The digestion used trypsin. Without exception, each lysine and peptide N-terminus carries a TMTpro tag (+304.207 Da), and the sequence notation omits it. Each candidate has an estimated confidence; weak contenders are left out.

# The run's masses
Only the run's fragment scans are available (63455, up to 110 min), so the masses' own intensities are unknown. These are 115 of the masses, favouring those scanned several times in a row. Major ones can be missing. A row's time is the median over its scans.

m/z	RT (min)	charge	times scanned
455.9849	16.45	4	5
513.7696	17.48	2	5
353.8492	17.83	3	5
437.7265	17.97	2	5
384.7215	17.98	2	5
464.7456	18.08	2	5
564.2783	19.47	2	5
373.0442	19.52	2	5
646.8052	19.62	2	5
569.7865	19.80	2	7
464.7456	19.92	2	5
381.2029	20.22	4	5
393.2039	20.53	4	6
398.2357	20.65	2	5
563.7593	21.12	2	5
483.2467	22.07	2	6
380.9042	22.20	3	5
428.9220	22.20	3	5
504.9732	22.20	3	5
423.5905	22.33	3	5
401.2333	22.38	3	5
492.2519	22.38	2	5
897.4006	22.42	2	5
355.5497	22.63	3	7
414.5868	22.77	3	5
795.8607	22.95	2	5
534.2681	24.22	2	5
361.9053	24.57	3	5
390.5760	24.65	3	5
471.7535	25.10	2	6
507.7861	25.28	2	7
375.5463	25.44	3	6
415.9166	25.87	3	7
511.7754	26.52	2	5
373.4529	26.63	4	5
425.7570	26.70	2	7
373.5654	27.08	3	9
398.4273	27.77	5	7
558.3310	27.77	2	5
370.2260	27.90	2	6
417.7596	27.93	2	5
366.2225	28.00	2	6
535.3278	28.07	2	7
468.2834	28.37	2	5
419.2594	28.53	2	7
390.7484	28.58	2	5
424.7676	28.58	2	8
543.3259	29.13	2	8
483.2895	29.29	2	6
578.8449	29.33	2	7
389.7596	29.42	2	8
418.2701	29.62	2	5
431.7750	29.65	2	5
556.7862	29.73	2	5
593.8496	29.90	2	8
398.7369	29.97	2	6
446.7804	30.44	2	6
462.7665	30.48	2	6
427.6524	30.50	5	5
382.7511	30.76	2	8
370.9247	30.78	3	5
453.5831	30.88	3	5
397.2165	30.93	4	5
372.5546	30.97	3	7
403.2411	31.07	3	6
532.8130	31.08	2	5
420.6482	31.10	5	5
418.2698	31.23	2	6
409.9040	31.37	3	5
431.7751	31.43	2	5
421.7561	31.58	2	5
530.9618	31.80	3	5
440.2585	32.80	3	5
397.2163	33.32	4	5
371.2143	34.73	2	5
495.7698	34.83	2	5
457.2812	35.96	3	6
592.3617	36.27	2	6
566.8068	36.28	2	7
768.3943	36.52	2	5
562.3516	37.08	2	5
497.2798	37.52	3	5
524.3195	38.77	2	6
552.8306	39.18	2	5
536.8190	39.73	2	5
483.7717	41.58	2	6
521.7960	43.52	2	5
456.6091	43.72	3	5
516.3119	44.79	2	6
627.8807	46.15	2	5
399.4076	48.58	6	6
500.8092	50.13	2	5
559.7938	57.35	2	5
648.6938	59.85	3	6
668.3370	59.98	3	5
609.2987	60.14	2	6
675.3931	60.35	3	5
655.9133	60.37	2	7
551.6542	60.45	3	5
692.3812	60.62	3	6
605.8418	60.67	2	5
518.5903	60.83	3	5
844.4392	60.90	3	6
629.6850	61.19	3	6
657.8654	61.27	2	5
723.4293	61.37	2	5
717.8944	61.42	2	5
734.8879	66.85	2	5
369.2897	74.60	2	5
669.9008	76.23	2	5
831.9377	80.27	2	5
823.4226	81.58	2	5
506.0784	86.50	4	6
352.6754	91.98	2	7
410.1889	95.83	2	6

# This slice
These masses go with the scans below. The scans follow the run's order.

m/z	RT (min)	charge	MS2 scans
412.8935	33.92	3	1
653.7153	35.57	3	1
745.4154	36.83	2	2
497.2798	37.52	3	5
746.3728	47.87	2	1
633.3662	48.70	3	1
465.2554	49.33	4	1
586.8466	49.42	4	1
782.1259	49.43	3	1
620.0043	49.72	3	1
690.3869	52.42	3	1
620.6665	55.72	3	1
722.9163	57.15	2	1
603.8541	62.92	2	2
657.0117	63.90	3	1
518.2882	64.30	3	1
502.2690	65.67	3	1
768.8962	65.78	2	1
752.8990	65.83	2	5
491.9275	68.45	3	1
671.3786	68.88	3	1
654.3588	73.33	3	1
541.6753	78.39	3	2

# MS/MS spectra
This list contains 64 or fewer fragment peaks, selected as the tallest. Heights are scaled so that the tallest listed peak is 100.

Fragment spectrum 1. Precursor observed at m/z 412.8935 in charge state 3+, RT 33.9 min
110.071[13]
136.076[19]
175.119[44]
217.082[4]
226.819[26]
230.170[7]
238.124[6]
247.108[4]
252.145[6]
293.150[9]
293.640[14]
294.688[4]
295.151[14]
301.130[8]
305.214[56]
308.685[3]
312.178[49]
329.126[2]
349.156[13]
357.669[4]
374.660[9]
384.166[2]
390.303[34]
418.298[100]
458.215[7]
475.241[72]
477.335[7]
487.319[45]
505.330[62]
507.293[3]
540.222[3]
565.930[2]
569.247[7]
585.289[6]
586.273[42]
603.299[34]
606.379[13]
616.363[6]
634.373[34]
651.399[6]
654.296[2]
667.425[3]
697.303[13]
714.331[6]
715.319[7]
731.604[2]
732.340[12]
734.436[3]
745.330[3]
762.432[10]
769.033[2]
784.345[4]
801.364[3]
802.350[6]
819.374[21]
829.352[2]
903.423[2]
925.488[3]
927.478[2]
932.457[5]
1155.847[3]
Ranked matches:
1. LSEQYHR (prob. 0.99)
Peaks accounted for: immonium H at 110.071; immonium Y at 136.076; y1 at 175.119; int SE at 217.082; y3^2+ at 238.124; y4-NH3^2+ at 293.640; y2-NH3 at 295.151; int YH at 301.130; tag ion at 305.214; y2 at 312.178; y5-H2O^2+ at 357.669; a1 at 390.303; b1 at 418.298; y3-NH3 at 458.215; y3 at 475.241; a2 at 477.335; b2-H2O at 487.319; b2 at 505.330; y4-H2O at 585.289; y4-NH3 at 586.273; y4 at 603.299; a3 at 606.379; b3-H2O at 616.363; b3 at 634.373; y5-H2O at 714.331; y5-NH3 at 715.319; y5 at 732.340; a4 at 734.436; b4 at 762.432; y6-H2O at 801.364; y6-NH3 at 802.350; y6 at 819.374; b5 at 925.488

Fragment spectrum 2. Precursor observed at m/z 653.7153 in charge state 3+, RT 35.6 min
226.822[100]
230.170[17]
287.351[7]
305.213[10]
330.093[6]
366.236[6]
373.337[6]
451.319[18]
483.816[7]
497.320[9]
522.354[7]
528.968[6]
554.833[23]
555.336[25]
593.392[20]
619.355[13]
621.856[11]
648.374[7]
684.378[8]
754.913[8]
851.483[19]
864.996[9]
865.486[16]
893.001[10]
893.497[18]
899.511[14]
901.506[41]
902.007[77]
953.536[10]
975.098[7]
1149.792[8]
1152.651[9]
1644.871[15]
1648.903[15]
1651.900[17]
Ranked matches:
1. KQQN(deam)EEAAK (prob. 0.95)
Peaks accounted for: tag ion at 305.213; y1 at 451.319; b3^2+ at 497.320; y2 at 522.354; b4^2+ at 554.833; b4^2+ isotope at 555.336; y3 at 593.392; b5^2+ at 619.355; b8^2+ at 754.913; y5 at 851.483

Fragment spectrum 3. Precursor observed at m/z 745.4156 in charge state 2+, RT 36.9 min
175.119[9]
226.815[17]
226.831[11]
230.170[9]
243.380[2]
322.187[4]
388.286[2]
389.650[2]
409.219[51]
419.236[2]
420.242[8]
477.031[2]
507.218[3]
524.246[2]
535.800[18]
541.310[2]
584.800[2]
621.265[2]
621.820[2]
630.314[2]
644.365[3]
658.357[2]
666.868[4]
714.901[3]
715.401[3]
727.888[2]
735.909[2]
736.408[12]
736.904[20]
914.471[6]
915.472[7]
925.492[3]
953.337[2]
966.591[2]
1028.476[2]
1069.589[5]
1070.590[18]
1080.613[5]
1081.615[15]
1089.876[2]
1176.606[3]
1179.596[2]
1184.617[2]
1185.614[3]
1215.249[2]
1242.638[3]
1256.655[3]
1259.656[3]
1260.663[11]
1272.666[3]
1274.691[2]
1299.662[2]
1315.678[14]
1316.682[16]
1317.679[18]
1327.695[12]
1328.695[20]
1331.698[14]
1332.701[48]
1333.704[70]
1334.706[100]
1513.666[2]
Ranked matches:
1. DKNDSFR (prob. 0.95)
Peaks accounted for: y1 at 175.119; y2 at 322.187; y3 at 409.219; b1 at 420.242; y4-NH3 at 507.218; y4 at 524.246; y6^2+ at 535.800; b4^2+ at 541.310; y5-NH3 at 621.265; b6^2+ at 658.357; precursor-H2O^2+ at 736.408; precursor-NH3^2+ at 736.904; b3 at 966.591; y6 at 1070.590; b4 at 1081.615

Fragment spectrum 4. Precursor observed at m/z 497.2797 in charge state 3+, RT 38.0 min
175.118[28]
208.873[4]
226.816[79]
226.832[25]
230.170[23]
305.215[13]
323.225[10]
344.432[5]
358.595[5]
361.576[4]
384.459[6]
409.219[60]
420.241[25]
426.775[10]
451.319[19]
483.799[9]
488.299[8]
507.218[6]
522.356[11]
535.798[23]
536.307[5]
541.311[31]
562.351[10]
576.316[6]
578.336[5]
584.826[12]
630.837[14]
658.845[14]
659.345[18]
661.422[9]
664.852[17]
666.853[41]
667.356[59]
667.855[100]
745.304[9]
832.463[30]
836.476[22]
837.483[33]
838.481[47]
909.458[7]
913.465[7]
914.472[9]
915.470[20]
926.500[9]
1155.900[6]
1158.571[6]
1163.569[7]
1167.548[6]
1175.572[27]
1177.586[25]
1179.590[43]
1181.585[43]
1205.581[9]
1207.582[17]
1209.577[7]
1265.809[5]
Same neutral mass as scan 3, in a different charge state. Recurring here: that scan's b1, b4^2+, y1, y3 and y6^2+.
Ranked matches:
1. DKNDSFR (prob. 0.98)
Peaks accounted for: y1 at 175.118; tag ion at 305.215; y3 at 409.219; b1 at 420.241; b2^2+ at 426.775; b3^2+ at 483.799; y4-NH3 at 507.218; y6^2+ at 535.798; b4^2+ at 541.311; b5-NH3^2+ at 576.316; b5^2+ at 584.826

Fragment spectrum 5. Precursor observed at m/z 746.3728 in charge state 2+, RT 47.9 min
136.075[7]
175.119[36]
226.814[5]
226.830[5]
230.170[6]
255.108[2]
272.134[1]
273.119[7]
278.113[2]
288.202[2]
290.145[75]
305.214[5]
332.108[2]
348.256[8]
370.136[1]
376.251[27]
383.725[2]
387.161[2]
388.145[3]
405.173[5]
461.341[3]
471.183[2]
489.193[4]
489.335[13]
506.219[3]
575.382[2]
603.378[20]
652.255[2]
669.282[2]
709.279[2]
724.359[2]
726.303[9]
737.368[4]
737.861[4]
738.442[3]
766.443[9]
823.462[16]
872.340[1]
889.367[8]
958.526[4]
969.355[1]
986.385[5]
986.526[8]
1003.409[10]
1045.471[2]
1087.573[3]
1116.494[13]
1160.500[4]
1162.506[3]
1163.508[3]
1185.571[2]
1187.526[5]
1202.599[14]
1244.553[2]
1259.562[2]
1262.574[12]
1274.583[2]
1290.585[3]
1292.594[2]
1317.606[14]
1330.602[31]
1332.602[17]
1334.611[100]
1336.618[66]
Ranked matches:
1. AINYGYTDDR (prob. 0.99)
Peaks accounted for: immonium Y at 136.075; y1 at 175.119; y2-H2O at 272.134; y2-NH3 at 273.119; int NY at 278.113; y2 at 290.145; tag ion at 305.214; int TDD at 332.108; a1 at 348.256; b1 at 376.251; y3-H2O at 387.161; y3-NH3 at 388.145; y3 at 405.173; a2 at 461.341; y4-NH3 at 489.193; b2 at 489.335; y4 at 506.219; a3 at 575.382; b3 at 603.378; y5-NH3 at 652.255; y5 at 669.282; y6-NH3 at 709.279; y6 at 726.303; precursor-H2O^2+ at 737.368; precursor-NH3^2+ at 737.861; a4 at 738.442; b4 at 766.443; b5 at 823.462; y7-NH3 at 872.340; y7 at 889.367; a6 at 958.526; y8-NH3 at 986.385; b6 at 986.526; y8 at 1003.409; b7 at 1087.573; y9 at 1116.494; b8-NH3 at 1185.571; b8 at 1202.599

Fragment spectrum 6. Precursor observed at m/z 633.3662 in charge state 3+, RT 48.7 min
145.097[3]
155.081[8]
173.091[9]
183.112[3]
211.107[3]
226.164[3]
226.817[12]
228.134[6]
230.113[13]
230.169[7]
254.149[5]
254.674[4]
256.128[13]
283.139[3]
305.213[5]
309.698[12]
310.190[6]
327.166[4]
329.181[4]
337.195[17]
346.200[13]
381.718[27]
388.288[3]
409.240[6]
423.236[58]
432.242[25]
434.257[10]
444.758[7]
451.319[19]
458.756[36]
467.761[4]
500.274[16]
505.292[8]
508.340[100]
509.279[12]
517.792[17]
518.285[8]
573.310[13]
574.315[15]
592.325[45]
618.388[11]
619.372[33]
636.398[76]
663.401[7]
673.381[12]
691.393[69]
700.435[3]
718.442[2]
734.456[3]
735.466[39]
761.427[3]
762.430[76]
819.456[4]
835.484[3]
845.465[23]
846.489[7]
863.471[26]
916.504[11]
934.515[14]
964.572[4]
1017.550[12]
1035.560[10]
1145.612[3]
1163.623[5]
Ranked matches:
1. EASVATATQVQGK (prob. 0.99)
Peaks accounted for: int AT-CO at 145.097; int AT-H2O at 155.081; int AT at 173.091; y1^2+ at 226.164; int QV at 228.134; int TQ at 230.113; y2^2+ at 254.674; tag ion at 305.213; y3-NH3^2+ at 310.190; int TQV at 329.181; b1 at 434.257; y1 at 451.319; b2 at 505.292; y2 at 508.340; b3-H2O at 574.315; b3 at 592.325; y3-H2O at 618.388; y3-NH3 at 619.372; y3 at 636.398; a4 at 663.401; b4-H2O at 673.381; b4 at 691.393; y4-NH3 at 718.442; y4 at 735.466; b5 at 762.430; a6 at 835.484; b6-H2O at 845.465; b6 at 863.471; b7-H2O at 916.504; b7 at 934.515; y6 at 964.572; b8-H2O at 1017.550; b8 at 1035.560; b9-H2O at 1145.612; b9 at 1163.623

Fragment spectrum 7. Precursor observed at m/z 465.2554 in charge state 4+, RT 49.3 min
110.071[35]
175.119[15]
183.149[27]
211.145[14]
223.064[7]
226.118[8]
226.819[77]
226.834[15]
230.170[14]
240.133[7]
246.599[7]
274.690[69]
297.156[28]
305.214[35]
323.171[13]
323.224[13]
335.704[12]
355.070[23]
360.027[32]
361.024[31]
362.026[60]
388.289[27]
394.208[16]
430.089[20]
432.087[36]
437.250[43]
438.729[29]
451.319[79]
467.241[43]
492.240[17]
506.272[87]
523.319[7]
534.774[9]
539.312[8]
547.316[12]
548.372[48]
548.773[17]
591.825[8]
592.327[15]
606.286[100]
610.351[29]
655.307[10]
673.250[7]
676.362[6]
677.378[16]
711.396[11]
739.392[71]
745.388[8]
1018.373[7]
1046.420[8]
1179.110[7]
Ranked matches:
1. YAAEHGYDVPK (prob. 0.99)
Peaks accounted for: immonium H at 110.071; y2^2+ at 274.690; tag ion at 305.214; b5^2+ at 438.729; y1 at 451.319; b6^2+ at 467.241; b2 at 539.312; y2 at 548.372; b7^2+ at 548.773; b8^2+ at 606.286; b3 at 610.351; a4 at 711.396; b4 at 739.392

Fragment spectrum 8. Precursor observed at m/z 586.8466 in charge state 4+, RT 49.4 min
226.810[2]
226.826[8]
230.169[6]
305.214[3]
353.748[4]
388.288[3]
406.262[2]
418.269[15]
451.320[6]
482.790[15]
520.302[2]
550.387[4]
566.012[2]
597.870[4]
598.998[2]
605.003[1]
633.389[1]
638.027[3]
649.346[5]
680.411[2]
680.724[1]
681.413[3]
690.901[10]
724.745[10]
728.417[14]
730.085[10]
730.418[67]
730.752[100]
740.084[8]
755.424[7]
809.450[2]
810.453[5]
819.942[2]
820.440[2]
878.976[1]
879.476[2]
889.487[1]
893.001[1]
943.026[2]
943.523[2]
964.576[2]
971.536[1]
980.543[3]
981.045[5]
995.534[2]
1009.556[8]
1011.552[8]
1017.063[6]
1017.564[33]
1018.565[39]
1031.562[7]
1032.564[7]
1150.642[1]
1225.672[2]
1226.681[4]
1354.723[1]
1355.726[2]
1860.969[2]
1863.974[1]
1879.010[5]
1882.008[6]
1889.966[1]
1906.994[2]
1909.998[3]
Ranked matches:
1. TNELKADEERVK (prob. 0.99)
Peaks accounted for: tag ion at 305.214; y3^2+ at 353.748; b1 at 406.262; y4^2+ at 418.269; y1 at 451.320; y5^2+ at 482.790; b2 at 520.302; y2 at 550.387; y9^3+ at 566.012; b5^2+ at 597.870; b10^3+ at 598.998; b6^2+ at 633.389; b3 at 649.346; b7^2+ at 690.901; b8^2+ at 755.424; b9^2+ at 819.942; b9^2+ isotope at 820.440; b10-NH3^2+ at 889.487; y5 at 964.576; y7 at 1150.642

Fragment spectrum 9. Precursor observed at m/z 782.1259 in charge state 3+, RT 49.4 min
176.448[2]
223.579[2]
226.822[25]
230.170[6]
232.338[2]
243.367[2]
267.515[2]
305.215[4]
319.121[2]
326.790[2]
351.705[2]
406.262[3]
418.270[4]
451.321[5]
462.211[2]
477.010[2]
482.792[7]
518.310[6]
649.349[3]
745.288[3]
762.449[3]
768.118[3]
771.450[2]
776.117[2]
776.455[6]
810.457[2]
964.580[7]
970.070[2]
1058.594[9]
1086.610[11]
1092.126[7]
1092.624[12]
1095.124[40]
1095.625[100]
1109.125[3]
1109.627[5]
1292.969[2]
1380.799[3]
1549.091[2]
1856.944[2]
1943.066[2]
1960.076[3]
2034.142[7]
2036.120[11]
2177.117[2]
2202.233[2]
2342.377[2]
The same neutral mass as scan 8, in a different charge state and at about the same time. Recurring here: scan 8's b1, b3, y1, y4^2+, y5 and y5^2+.
Ranked matches:
1. TNELKADEERVK (prob. 0.90)
Peaks accounted for: tag ion at 305.215; b1 at 406.262; y4^2+ at 418.270; y1 at 451.321; y5^2+ at 482.792; b3 at 649.349; precursor-H2O^3+ at 776.117; precursor-NH3^3+ at 776.455; y5 at 964.580; y11^2+ at 970.070; b7 at 1380.799

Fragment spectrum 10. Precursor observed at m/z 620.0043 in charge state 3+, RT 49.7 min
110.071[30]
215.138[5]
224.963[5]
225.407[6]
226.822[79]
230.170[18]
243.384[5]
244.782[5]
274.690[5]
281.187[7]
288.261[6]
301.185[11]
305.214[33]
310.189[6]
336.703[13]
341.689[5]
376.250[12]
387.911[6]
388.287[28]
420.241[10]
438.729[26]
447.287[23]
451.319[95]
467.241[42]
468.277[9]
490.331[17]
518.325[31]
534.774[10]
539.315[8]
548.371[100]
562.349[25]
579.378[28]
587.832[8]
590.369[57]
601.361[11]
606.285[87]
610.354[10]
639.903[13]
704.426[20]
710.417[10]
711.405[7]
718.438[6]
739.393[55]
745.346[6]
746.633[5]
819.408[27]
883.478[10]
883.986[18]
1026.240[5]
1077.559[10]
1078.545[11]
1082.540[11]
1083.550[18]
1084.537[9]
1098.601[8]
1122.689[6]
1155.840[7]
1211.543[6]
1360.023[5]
Same neutral mass as scan 7, in a different charge state and at about the same time. Recurring here: scan 7's b3, b4, b5^2+, b6^2+, b8^2+, y1, y2 and y2^2+.
Ranked matches:
1. YAAEHGYDVPK (prob. 0.99)
Peaks accounted for: immonium H at 110.071; y2^2+ at 274.690; tag ion at 305.214; b5^2+ at 438.729; y1 at 451.319; b6^2+ at 467.241; b1 at 468.277; b2 at 539.315; y2 at 548.371; b8^2+ at 606.285; b3 at 610.354; b4 at 739.393

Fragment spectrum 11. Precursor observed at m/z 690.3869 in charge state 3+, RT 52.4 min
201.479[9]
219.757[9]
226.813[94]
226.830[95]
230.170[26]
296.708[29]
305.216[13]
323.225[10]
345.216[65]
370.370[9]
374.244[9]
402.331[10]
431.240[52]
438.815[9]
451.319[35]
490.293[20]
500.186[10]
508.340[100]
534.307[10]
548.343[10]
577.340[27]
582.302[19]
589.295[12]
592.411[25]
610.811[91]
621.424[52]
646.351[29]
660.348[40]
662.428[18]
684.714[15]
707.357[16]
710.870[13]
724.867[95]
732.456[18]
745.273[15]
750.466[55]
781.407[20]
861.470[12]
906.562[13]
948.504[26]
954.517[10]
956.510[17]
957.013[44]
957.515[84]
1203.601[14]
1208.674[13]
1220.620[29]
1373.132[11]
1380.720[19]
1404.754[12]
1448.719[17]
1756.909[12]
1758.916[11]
Ranked matches:
1. LRN(deam)GDTSNGVELGK (prob. 0.98)
Peaks accounted for: tag ion at 305.216; b3^2+ at 345.216; b5^2+ at 431.240; y1 at 451.319; y2 at 508.340; b8^2+ at 582.302; b9^2+ at 610.811; y3 at 621.424; b10^2+ at 660.348; precursor-NH3^3+ at 684.714; b11^2+ at 724.867; y4-H2O at 732.456; y4 at 750.466; b12^2+ at 781.407; b5 at 861.470; y6 at 906.562; y9 at 1208.674; b9 at 1220.620; y11 at 1380.720; b11 at 1448.719

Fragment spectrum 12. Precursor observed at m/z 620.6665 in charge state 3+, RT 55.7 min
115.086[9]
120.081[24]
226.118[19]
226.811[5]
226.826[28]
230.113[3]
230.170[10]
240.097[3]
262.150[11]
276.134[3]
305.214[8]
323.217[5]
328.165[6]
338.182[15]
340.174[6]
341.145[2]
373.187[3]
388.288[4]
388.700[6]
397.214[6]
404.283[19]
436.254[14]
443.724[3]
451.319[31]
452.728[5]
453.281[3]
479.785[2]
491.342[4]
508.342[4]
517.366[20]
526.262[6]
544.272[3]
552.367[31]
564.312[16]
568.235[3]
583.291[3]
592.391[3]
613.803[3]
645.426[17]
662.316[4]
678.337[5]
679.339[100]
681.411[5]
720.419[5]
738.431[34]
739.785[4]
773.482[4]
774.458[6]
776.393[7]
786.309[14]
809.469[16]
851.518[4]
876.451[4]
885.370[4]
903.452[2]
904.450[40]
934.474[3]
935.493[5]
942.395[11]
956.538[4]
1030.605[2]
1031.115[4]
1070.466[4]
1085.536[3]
Ranked matches:
1. MQDPQFAGQ(deam)TK (prob. 0.99)
Peaks accounted for: immonium F at 120.081; int PQ at 226.118; int QF at 276.134; tag ion at 305.214; int QDP at 341.145; int PQF at 373.187; b1 at 436.254; y1 at 451.319; y2 at 552.367; b2 at 564.312; b3-NH3 at 662.316; b3 at 679.339; y3 at 681.411; y4-H2O at 720.419; y4 at 738.431; b4 at 776.393; y5 at 809.469; a5 at 876.451; b5 at 904.450; y6 at 956.538

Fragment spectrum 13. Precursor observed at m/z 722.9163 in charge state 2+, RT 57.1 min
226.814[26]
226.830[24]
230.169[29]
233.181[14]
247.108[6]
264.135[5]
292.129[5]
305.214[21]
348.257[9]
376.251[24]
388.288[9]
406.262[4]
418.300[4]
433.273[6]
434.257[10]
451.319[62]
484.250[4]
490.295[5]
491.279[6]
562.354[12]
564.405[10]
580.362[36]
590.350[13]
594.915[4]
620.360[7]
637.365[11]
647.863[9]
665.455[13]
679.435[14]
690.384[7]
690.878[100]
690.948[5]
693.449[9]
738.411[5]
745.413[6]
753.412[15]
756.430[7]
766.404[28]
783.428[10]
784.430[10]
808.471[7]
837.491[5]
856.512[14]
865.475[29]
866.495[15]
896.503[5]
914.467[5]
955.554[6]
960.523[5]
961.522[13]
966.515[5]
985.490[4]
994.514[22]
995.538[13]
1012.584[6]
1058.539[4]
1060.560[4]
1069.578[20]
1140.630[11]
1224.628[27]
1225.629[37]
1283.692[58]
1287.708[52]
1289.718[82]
Ranked matches:
1. AGGFEVEK (prob. 0.99)
Peaks accounted for: tag ion at 305.214; a1 at 348.257; b1 at 376.251; b2 at 433.273; y1 at 451.319; b3 at 490.295; y2-H2O at 562.354; y2 at 580.362; b4 at 637.365; y3 at 679.435; a5 at 738.411; b5 at 766.404; y4 at 808.471; b6 at 865.475; y5 at 955.554; a7 at 966.515; b7 at 994.514; y6-NH3 at 995.538; y7 at 1069.578

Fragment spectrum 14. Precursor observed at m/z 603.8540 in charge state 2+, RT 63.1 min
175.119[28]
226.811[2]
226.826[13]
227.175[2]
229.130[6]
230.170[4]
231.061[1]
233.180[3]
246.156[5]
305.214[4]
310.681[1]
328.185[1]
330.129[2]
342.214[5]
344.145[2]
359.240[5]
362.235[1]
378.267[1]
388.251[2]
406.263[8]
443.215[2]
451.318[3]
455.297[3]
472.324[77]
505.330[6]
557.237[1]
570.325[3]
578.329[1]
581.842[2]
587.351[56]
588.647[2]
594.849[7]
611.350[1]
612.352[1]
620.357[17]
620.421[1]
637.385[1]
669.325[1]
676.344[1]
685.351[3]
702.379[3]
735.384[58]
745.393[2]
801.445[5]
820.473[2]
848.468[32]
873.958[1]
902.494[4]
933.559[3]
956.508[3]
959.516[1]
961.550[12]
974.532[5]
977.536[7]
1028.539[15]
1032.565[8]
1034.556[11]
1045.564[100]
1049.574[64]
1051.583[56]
Ranked matches:
1. TVDDLLAR (prob. 0.99)
Peaks accounted for: y1 at 175.119; int LL at 227.175; y2-NH3 at 229.130; int DD at 231.061; y2 at 246.156; tag ion at 305.214; int VDD at 330.129; y3-NH3 at 342.214; int DDL at 344.145; y3 at 359.240; a1 at 378.267; b1 at 406.263; int VDDL at 443.215; y4-NH3 at 455.297; y4 at 472.324; b2 at 505.330; y5-NH3 at 570.325; y5 at 587.351; precursor-H2O^2+ at 594.849; b3 at 620.357; y6-NH3 at 685.351; y6 at 702.379; b4 at 735.384; y7 at 801.445; a5 at 820.473; b5 at 848.468; a6 at 933.559; b6 at 961.550

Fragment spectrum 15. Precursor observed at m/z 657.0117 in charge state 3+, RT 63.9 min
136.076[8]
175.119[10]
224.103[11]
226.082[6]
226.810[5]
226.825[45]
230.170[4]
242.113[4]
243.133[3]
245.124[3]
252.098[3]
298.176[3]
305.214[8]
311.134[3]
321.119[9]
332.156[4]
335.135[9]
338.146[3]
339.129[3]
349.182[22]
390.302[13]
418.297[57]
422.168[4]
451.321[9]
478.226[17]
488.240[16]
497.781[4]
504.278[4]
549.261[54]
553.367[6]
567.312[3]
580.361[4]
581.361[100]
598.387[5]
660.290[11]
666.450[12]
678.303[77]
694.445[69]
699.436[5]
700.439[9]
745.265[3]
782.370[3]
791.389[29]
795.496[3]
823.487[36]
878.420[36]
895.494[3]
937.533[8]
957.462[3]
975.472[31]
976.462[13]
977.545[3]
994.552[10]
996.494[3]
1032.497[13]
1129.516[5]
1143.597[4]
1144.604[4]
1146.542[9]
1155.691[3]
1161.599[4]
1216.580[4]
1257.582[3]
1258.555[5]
Ranked matches:
1. IYIENGPSIEAESSR (prob. 0.99)
Peaks accounted for: immonium Y at 136.076; y1 at 175.119; int GPS-H2O at 224.103; int GPS at 242.113; int IE at 243.133; y2-NH3 at 245.124; int PSI at 298.176; tag ion at 305.214; y3-NH3 at 332.156; y3 at 349.182; a1 at 390.302; b1 at 418.297; y4 at 478.226; y9^2+ at 488.240; y5 at 549.261; a2 at 553.367; b2 at 581.361; y6-H2O at 660.290; a3 at 666.450; y6 at 678.303; b3 at 694.445; y7 at 791.389; a4 at 795.496; b4 at 823.487; y8 at 878.420; b5 at 937.533; y9-H2O at 957.462; y9 at 975.472; b6 at 994.552; y10 at 1032.497; y11-NH3 at 1129.516; y11 at 1146.542; b8-NH3 at 1161.599; y12-NH3 at 1258.555

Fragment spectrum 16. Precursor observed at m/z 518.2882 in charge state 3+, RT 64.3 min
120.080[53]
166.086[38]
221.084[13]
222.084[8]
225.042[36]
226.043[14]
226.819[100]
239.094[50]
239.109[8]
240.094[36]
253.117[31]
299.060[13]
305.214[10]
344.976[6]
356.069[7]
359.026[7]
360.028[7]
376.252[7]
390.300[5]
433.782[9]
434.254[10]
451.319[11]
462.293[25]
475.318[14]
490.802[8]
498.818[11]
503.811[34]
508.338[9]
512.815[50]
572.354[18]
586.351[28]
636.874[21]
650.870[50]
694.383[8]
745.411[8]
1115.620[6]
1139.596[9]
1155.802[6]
Ranked matches:
1. EKGTFESF (prob. 0.99)
Peaks accounted for: immonium F at 120.080; y1 at 166.086; y2 at 253.117; tag ion at 305.214; b2^2+ at 433.782; b1 at 434.254; b3^2+ at 462.293; b4-H2O^2+ at 503.811; b4^2+ at 512.815; b5^2+ at 586.351; b6^2+ at 650.870; b7^2+ at 694.383

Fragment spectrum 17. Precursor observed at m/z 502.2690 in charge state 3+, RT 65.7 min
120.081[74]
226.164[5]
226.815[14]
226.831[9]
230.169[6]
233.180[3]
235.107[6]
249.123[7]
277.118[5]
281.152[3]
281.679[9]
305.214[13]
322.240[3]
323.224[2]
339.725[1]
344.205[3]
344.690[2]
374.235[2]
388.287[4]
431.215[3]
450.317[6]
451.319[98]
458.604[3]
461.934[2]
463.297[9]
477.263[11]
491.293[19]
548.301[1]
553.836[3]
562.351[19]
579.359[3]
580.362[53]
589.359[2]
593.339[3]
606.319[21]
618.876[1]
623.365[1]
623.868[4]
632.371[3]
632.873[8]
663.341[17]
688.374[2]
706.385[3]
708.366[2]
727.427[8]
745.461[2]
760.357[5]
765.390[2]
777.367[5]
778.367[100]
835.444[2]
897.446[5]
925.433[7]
Ranked matches:
1. WDGDFEK (prob. 0.99)
Peaks accounted for: immonium F at 120.081; y1^2+ at 226.164; int FE-CO at 249.123; int FE at 277.118; y2-H2O^2+ at 281.679; tag ion at 305.214; y1 at 451.319; a1 at 463.297; b1 at 491.293; y2-H2O at 562.351; y2 at 580.362; b2 at 606.319; b3 at 663.341; y3 at 727.427; b4-H2O at 760.357; b4 at 778.367; a5 at 897.446; b5 at 925.433

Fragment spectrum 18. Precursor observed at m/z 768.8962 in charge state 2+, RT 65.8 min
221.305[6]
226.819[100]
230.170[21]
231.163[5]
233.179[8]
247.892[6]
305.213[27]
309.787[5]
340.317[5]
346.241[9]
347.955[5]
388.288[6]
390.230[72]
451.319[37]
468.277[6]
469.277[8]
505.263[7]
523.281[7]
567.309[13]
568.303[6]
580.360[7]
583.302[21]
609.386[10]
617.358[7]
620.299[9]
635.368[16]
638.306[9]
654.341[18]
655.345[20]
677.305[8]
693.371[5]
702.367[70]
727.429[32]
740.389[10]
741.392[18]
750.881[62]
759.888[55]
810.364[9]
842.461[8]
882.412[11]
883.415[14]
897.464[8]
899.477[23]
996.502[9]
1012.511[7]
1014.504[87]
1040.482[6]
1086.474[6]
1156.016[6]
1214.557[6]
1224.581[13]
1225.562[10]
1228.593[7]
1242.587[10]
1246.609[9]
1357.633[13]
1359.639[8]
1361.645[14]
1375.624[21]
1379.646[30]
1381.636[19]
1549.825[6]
Relative to scan 17, the neutral mass is about 31.99 Da heavier. Recurring here: that scan's y1, y2 and y3. Moved by the same mass: scan 17's b1 to 523.281, b2 to 638.306, b4 to 810.364.
Ranked matches:
1. W(diox)DGDFEK (prob. 0.90)
Peaks accounted for: tag ion at 305.213; y1 at 451.319; b1 at 523.281; y2 at 580.360; b2-H2O at 620.299; b2 at 638.306; y3 at 727.429; precursor-H2O^2+ at 759.888; b4 at 810.364; y4 at 842.461; y5 at 899.477; y6-H2O at 996.502; y6 at 1014.504; b6 at 1086.474

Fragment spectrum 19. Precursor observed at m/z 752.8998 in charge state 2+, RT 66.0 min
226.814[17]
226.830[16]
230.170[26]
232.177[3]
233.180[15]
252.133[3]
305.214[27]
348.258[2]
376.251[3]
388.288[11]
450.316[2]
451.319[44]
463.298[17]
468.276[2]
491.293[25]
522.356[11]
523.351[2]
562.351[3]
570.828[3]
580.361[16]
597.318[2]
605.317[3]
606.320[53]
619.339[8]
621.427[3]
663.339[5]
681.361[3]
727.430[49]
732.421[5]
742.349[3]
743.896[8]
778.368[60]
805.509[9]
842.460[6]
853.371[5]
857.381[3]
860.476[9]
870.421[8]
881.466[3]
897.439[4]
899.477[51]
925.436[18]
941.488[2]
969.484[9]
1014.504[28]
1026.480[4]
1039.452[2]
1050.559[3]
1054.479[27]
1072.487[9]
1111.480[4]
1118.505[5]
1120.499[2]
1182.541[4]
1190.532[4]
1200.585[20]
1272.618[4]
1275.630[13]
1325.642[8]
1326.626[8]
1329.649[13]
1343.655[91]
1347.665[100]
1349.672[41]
Same neutral mass as scan 17, at another charge and at about the same time. Recurring here: scan 17's b1, b2, b3, b4, b5, y1, y2 and y3.
Ranked matches:
1. WDGDFEK (prob. 0.99)
Peaks accounted for: tag ion at 305.214; y1 at 451.319; a1 at 463.298; b1 at 491.293; y2-H2O at 562.351; y2 at 580.361; b2 at 606.320; b3 at 663.339; y3 at 727.430; precursor-H2O^2+ at 743.896; b4 at 778.368; y4 at 842.460; y5-H2O at 881.466; a5 at 897.439; y5 at 899.477; b5 at 925.436; y6 at 1014.504; a6 at 1026.480; b6 at 1054.479

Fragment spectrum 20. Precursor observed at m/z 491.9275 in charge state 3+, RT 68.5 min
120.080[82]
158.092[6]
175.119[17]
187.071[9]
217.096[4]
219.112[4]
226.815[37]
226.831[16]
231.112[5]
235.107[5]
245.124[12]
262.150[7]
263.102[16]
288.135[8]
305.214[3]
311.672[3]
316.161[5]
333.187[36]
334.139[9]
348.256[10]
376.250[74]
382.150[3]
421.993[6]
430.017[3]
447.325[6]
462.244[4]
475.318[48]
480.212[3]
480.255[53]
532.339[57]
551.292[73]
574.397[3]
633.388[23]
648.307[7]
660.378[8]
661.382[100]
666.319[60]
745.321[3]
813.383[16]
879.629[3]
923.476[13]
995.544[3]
Ranked matches:
1. AVGEFDAFASR (prob. 0.99)
Peaks accounted for: immonium F at 120.080; y1-NH3 at 158.092; y1 at 175.119; int GE at 187.071; int AF at 219.112; int FD-CO at 235.107; y2-NH3 at 245.124; y2 at 262.150; int FD at 263.102; tag ion at 305.214; y3-NH3 at 316.161; y3 at 333.187; int GEF at 334.139; a1 at 348.256; b1 at 376.250; a2 at 447.325; y4-H2O at 462.244; b2 at 475.318; y4 at 480.255; b3 at 532.339; y5 at 551.292; a4 at 633.388; y6-H2O at 648.307; b4 at 661.382; y6 at 666.319; y7 at 813.383; b6 at 923.476

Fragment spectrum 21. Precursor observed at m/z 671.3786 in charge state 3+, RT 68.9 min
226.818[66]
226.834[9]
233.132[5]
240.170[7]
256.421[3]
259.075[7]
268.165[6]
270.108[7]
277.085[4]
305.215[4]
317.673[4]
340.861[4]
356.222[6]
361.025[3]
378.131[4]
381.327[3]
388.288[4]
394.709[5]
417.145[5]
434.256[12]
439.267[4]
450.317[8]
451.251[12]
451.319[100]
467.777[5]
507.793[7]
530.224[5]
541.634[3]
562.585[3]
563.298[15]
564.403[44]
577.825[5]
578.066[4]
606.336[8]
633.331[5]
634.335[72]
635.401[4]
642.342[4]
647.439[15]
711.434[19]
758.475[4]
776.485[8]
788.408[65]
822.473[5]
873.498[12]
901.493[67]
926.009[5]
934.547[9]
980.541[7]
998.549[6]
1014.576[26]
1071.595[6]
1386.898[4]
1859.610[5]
Ranked matches:
1. EEAPGLLGTEM(ox)IK (prob. 0.99)
Peaks accounted for: int EM(ox)-H2O at 259.075; int PGL at 268.165; int EM(ox) at 277.085; tag ion at 305.215; y3^2+ at 356.222; int TEM(ox) at 378.131; b1 at 434.256; y1 at 451.319; b2 at 563.298; y2 at 564.403; a3 at 606.336; b3 at 634.335; y3-CH4SO at 647.439; y3 at 711.434; y4-CH4SO at 776.485; b5 at 788.408; y4-H2O at 822.473; a6 at 873.498; b6 at 901.493; y6-CH4SO at 934.547; y6-H2O at 980.541; y6 at 998.549; b7 at 1014.576; b8 at 1071.595

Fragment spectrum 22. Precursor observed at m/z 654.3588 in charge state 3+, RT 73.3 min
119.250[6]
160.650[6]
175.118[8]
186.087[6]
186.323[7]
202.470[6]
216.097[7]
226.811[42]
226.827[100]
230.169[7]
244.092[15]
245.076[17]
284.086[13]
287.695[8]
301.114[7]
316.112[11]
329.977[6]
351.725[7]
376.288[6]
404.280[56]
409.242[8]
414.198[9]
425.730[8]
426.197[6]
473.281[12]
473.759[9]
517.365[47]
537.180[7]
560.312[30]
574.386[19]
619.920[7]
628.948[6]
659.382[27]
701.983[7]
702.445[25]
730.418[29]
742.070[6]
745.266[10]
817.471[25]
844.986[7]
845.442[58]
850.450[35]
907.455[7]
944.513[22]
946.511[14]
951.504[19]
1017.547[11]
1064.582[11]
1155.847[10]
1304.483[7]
Ranked matches:
1. VIGQN(deam)EAVDAVSNAIR (prob. 0.99)
Peaks accounted for: y1 at 175.118; int GQ at 186.087; int QN(deam)-CO at 216.097; int QN(deam) at 244.092; int N(deam)E at 245.076; int GQN(deam) at 301.114; int N(deam)EA at 316.112; a1 at 376.288; b1 at 404.280; int IGQN(deam) at 414.198; y4 at 473.281; b2 at 517.365; y5 at 560.312; b3 at 574.386; y6 at 659.382; b4 at 702.445; y7 at 730.418; b5 at 817.471; y8 at 845.442; y9 at 944.513; b6 at 946.511; b7 at 1017.547

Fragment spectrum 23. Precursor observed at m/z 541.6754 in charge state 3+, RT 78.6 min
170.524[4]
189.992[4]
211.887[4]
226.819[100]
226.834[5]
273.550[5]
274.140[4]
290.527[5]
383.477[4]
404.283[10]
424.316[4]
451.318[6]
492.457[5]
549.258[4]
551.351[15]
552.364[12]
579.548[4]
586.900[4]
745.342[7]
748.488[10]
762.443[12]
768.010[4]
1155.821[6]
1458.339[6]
Ranked matches:
1. VFPNIPVTK (prob. 0.99)
Peaks accounted for: b1 at 404.283; y1 at 451.318; b2 at 551.351; y2 at 552.364; y4 at 748.488; b4 at 762.443

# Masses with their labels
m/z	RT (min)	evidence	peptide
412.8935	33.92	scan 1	LSEQYHR
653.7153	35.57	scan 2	KQQN(deam)EEAAK
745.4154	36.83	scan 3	DKNDSFR
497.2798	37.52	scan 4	DKNDSFR
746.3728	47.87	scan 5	AINYGYTDDR
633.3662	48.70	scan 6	EASVATATQVQGK
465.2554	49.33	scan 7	YAAEHGYDVPK
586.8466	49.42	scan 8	TNELKADEERVK
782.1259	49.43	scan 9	TNELKADEERVK
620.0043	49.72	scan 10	YAAEHGYDVPK
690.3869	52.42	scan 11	LRN(deam)GDTSNGVELGK
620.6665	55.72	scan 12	MQDPQFAGQ(deam)TK
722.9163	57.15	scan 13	AGGFEVEK
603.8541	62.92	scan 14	TVDDLLAR
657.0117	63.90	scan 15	IYIENGPSIEAESSR
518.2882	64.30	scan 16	EKGTFESF
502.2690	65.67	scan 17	WDGDFEK
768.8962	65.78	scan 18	W(diox)DGDFEK
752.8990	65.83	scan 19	WDGDFEK
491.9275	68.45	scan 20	AVGEFDAFASR
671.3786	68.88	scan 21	EEAPGLLGTEM(ox)IK
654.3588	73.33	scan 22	VIGQN(deam)EAVDAVSNAIR
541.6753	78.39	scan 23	VFPNIPVTK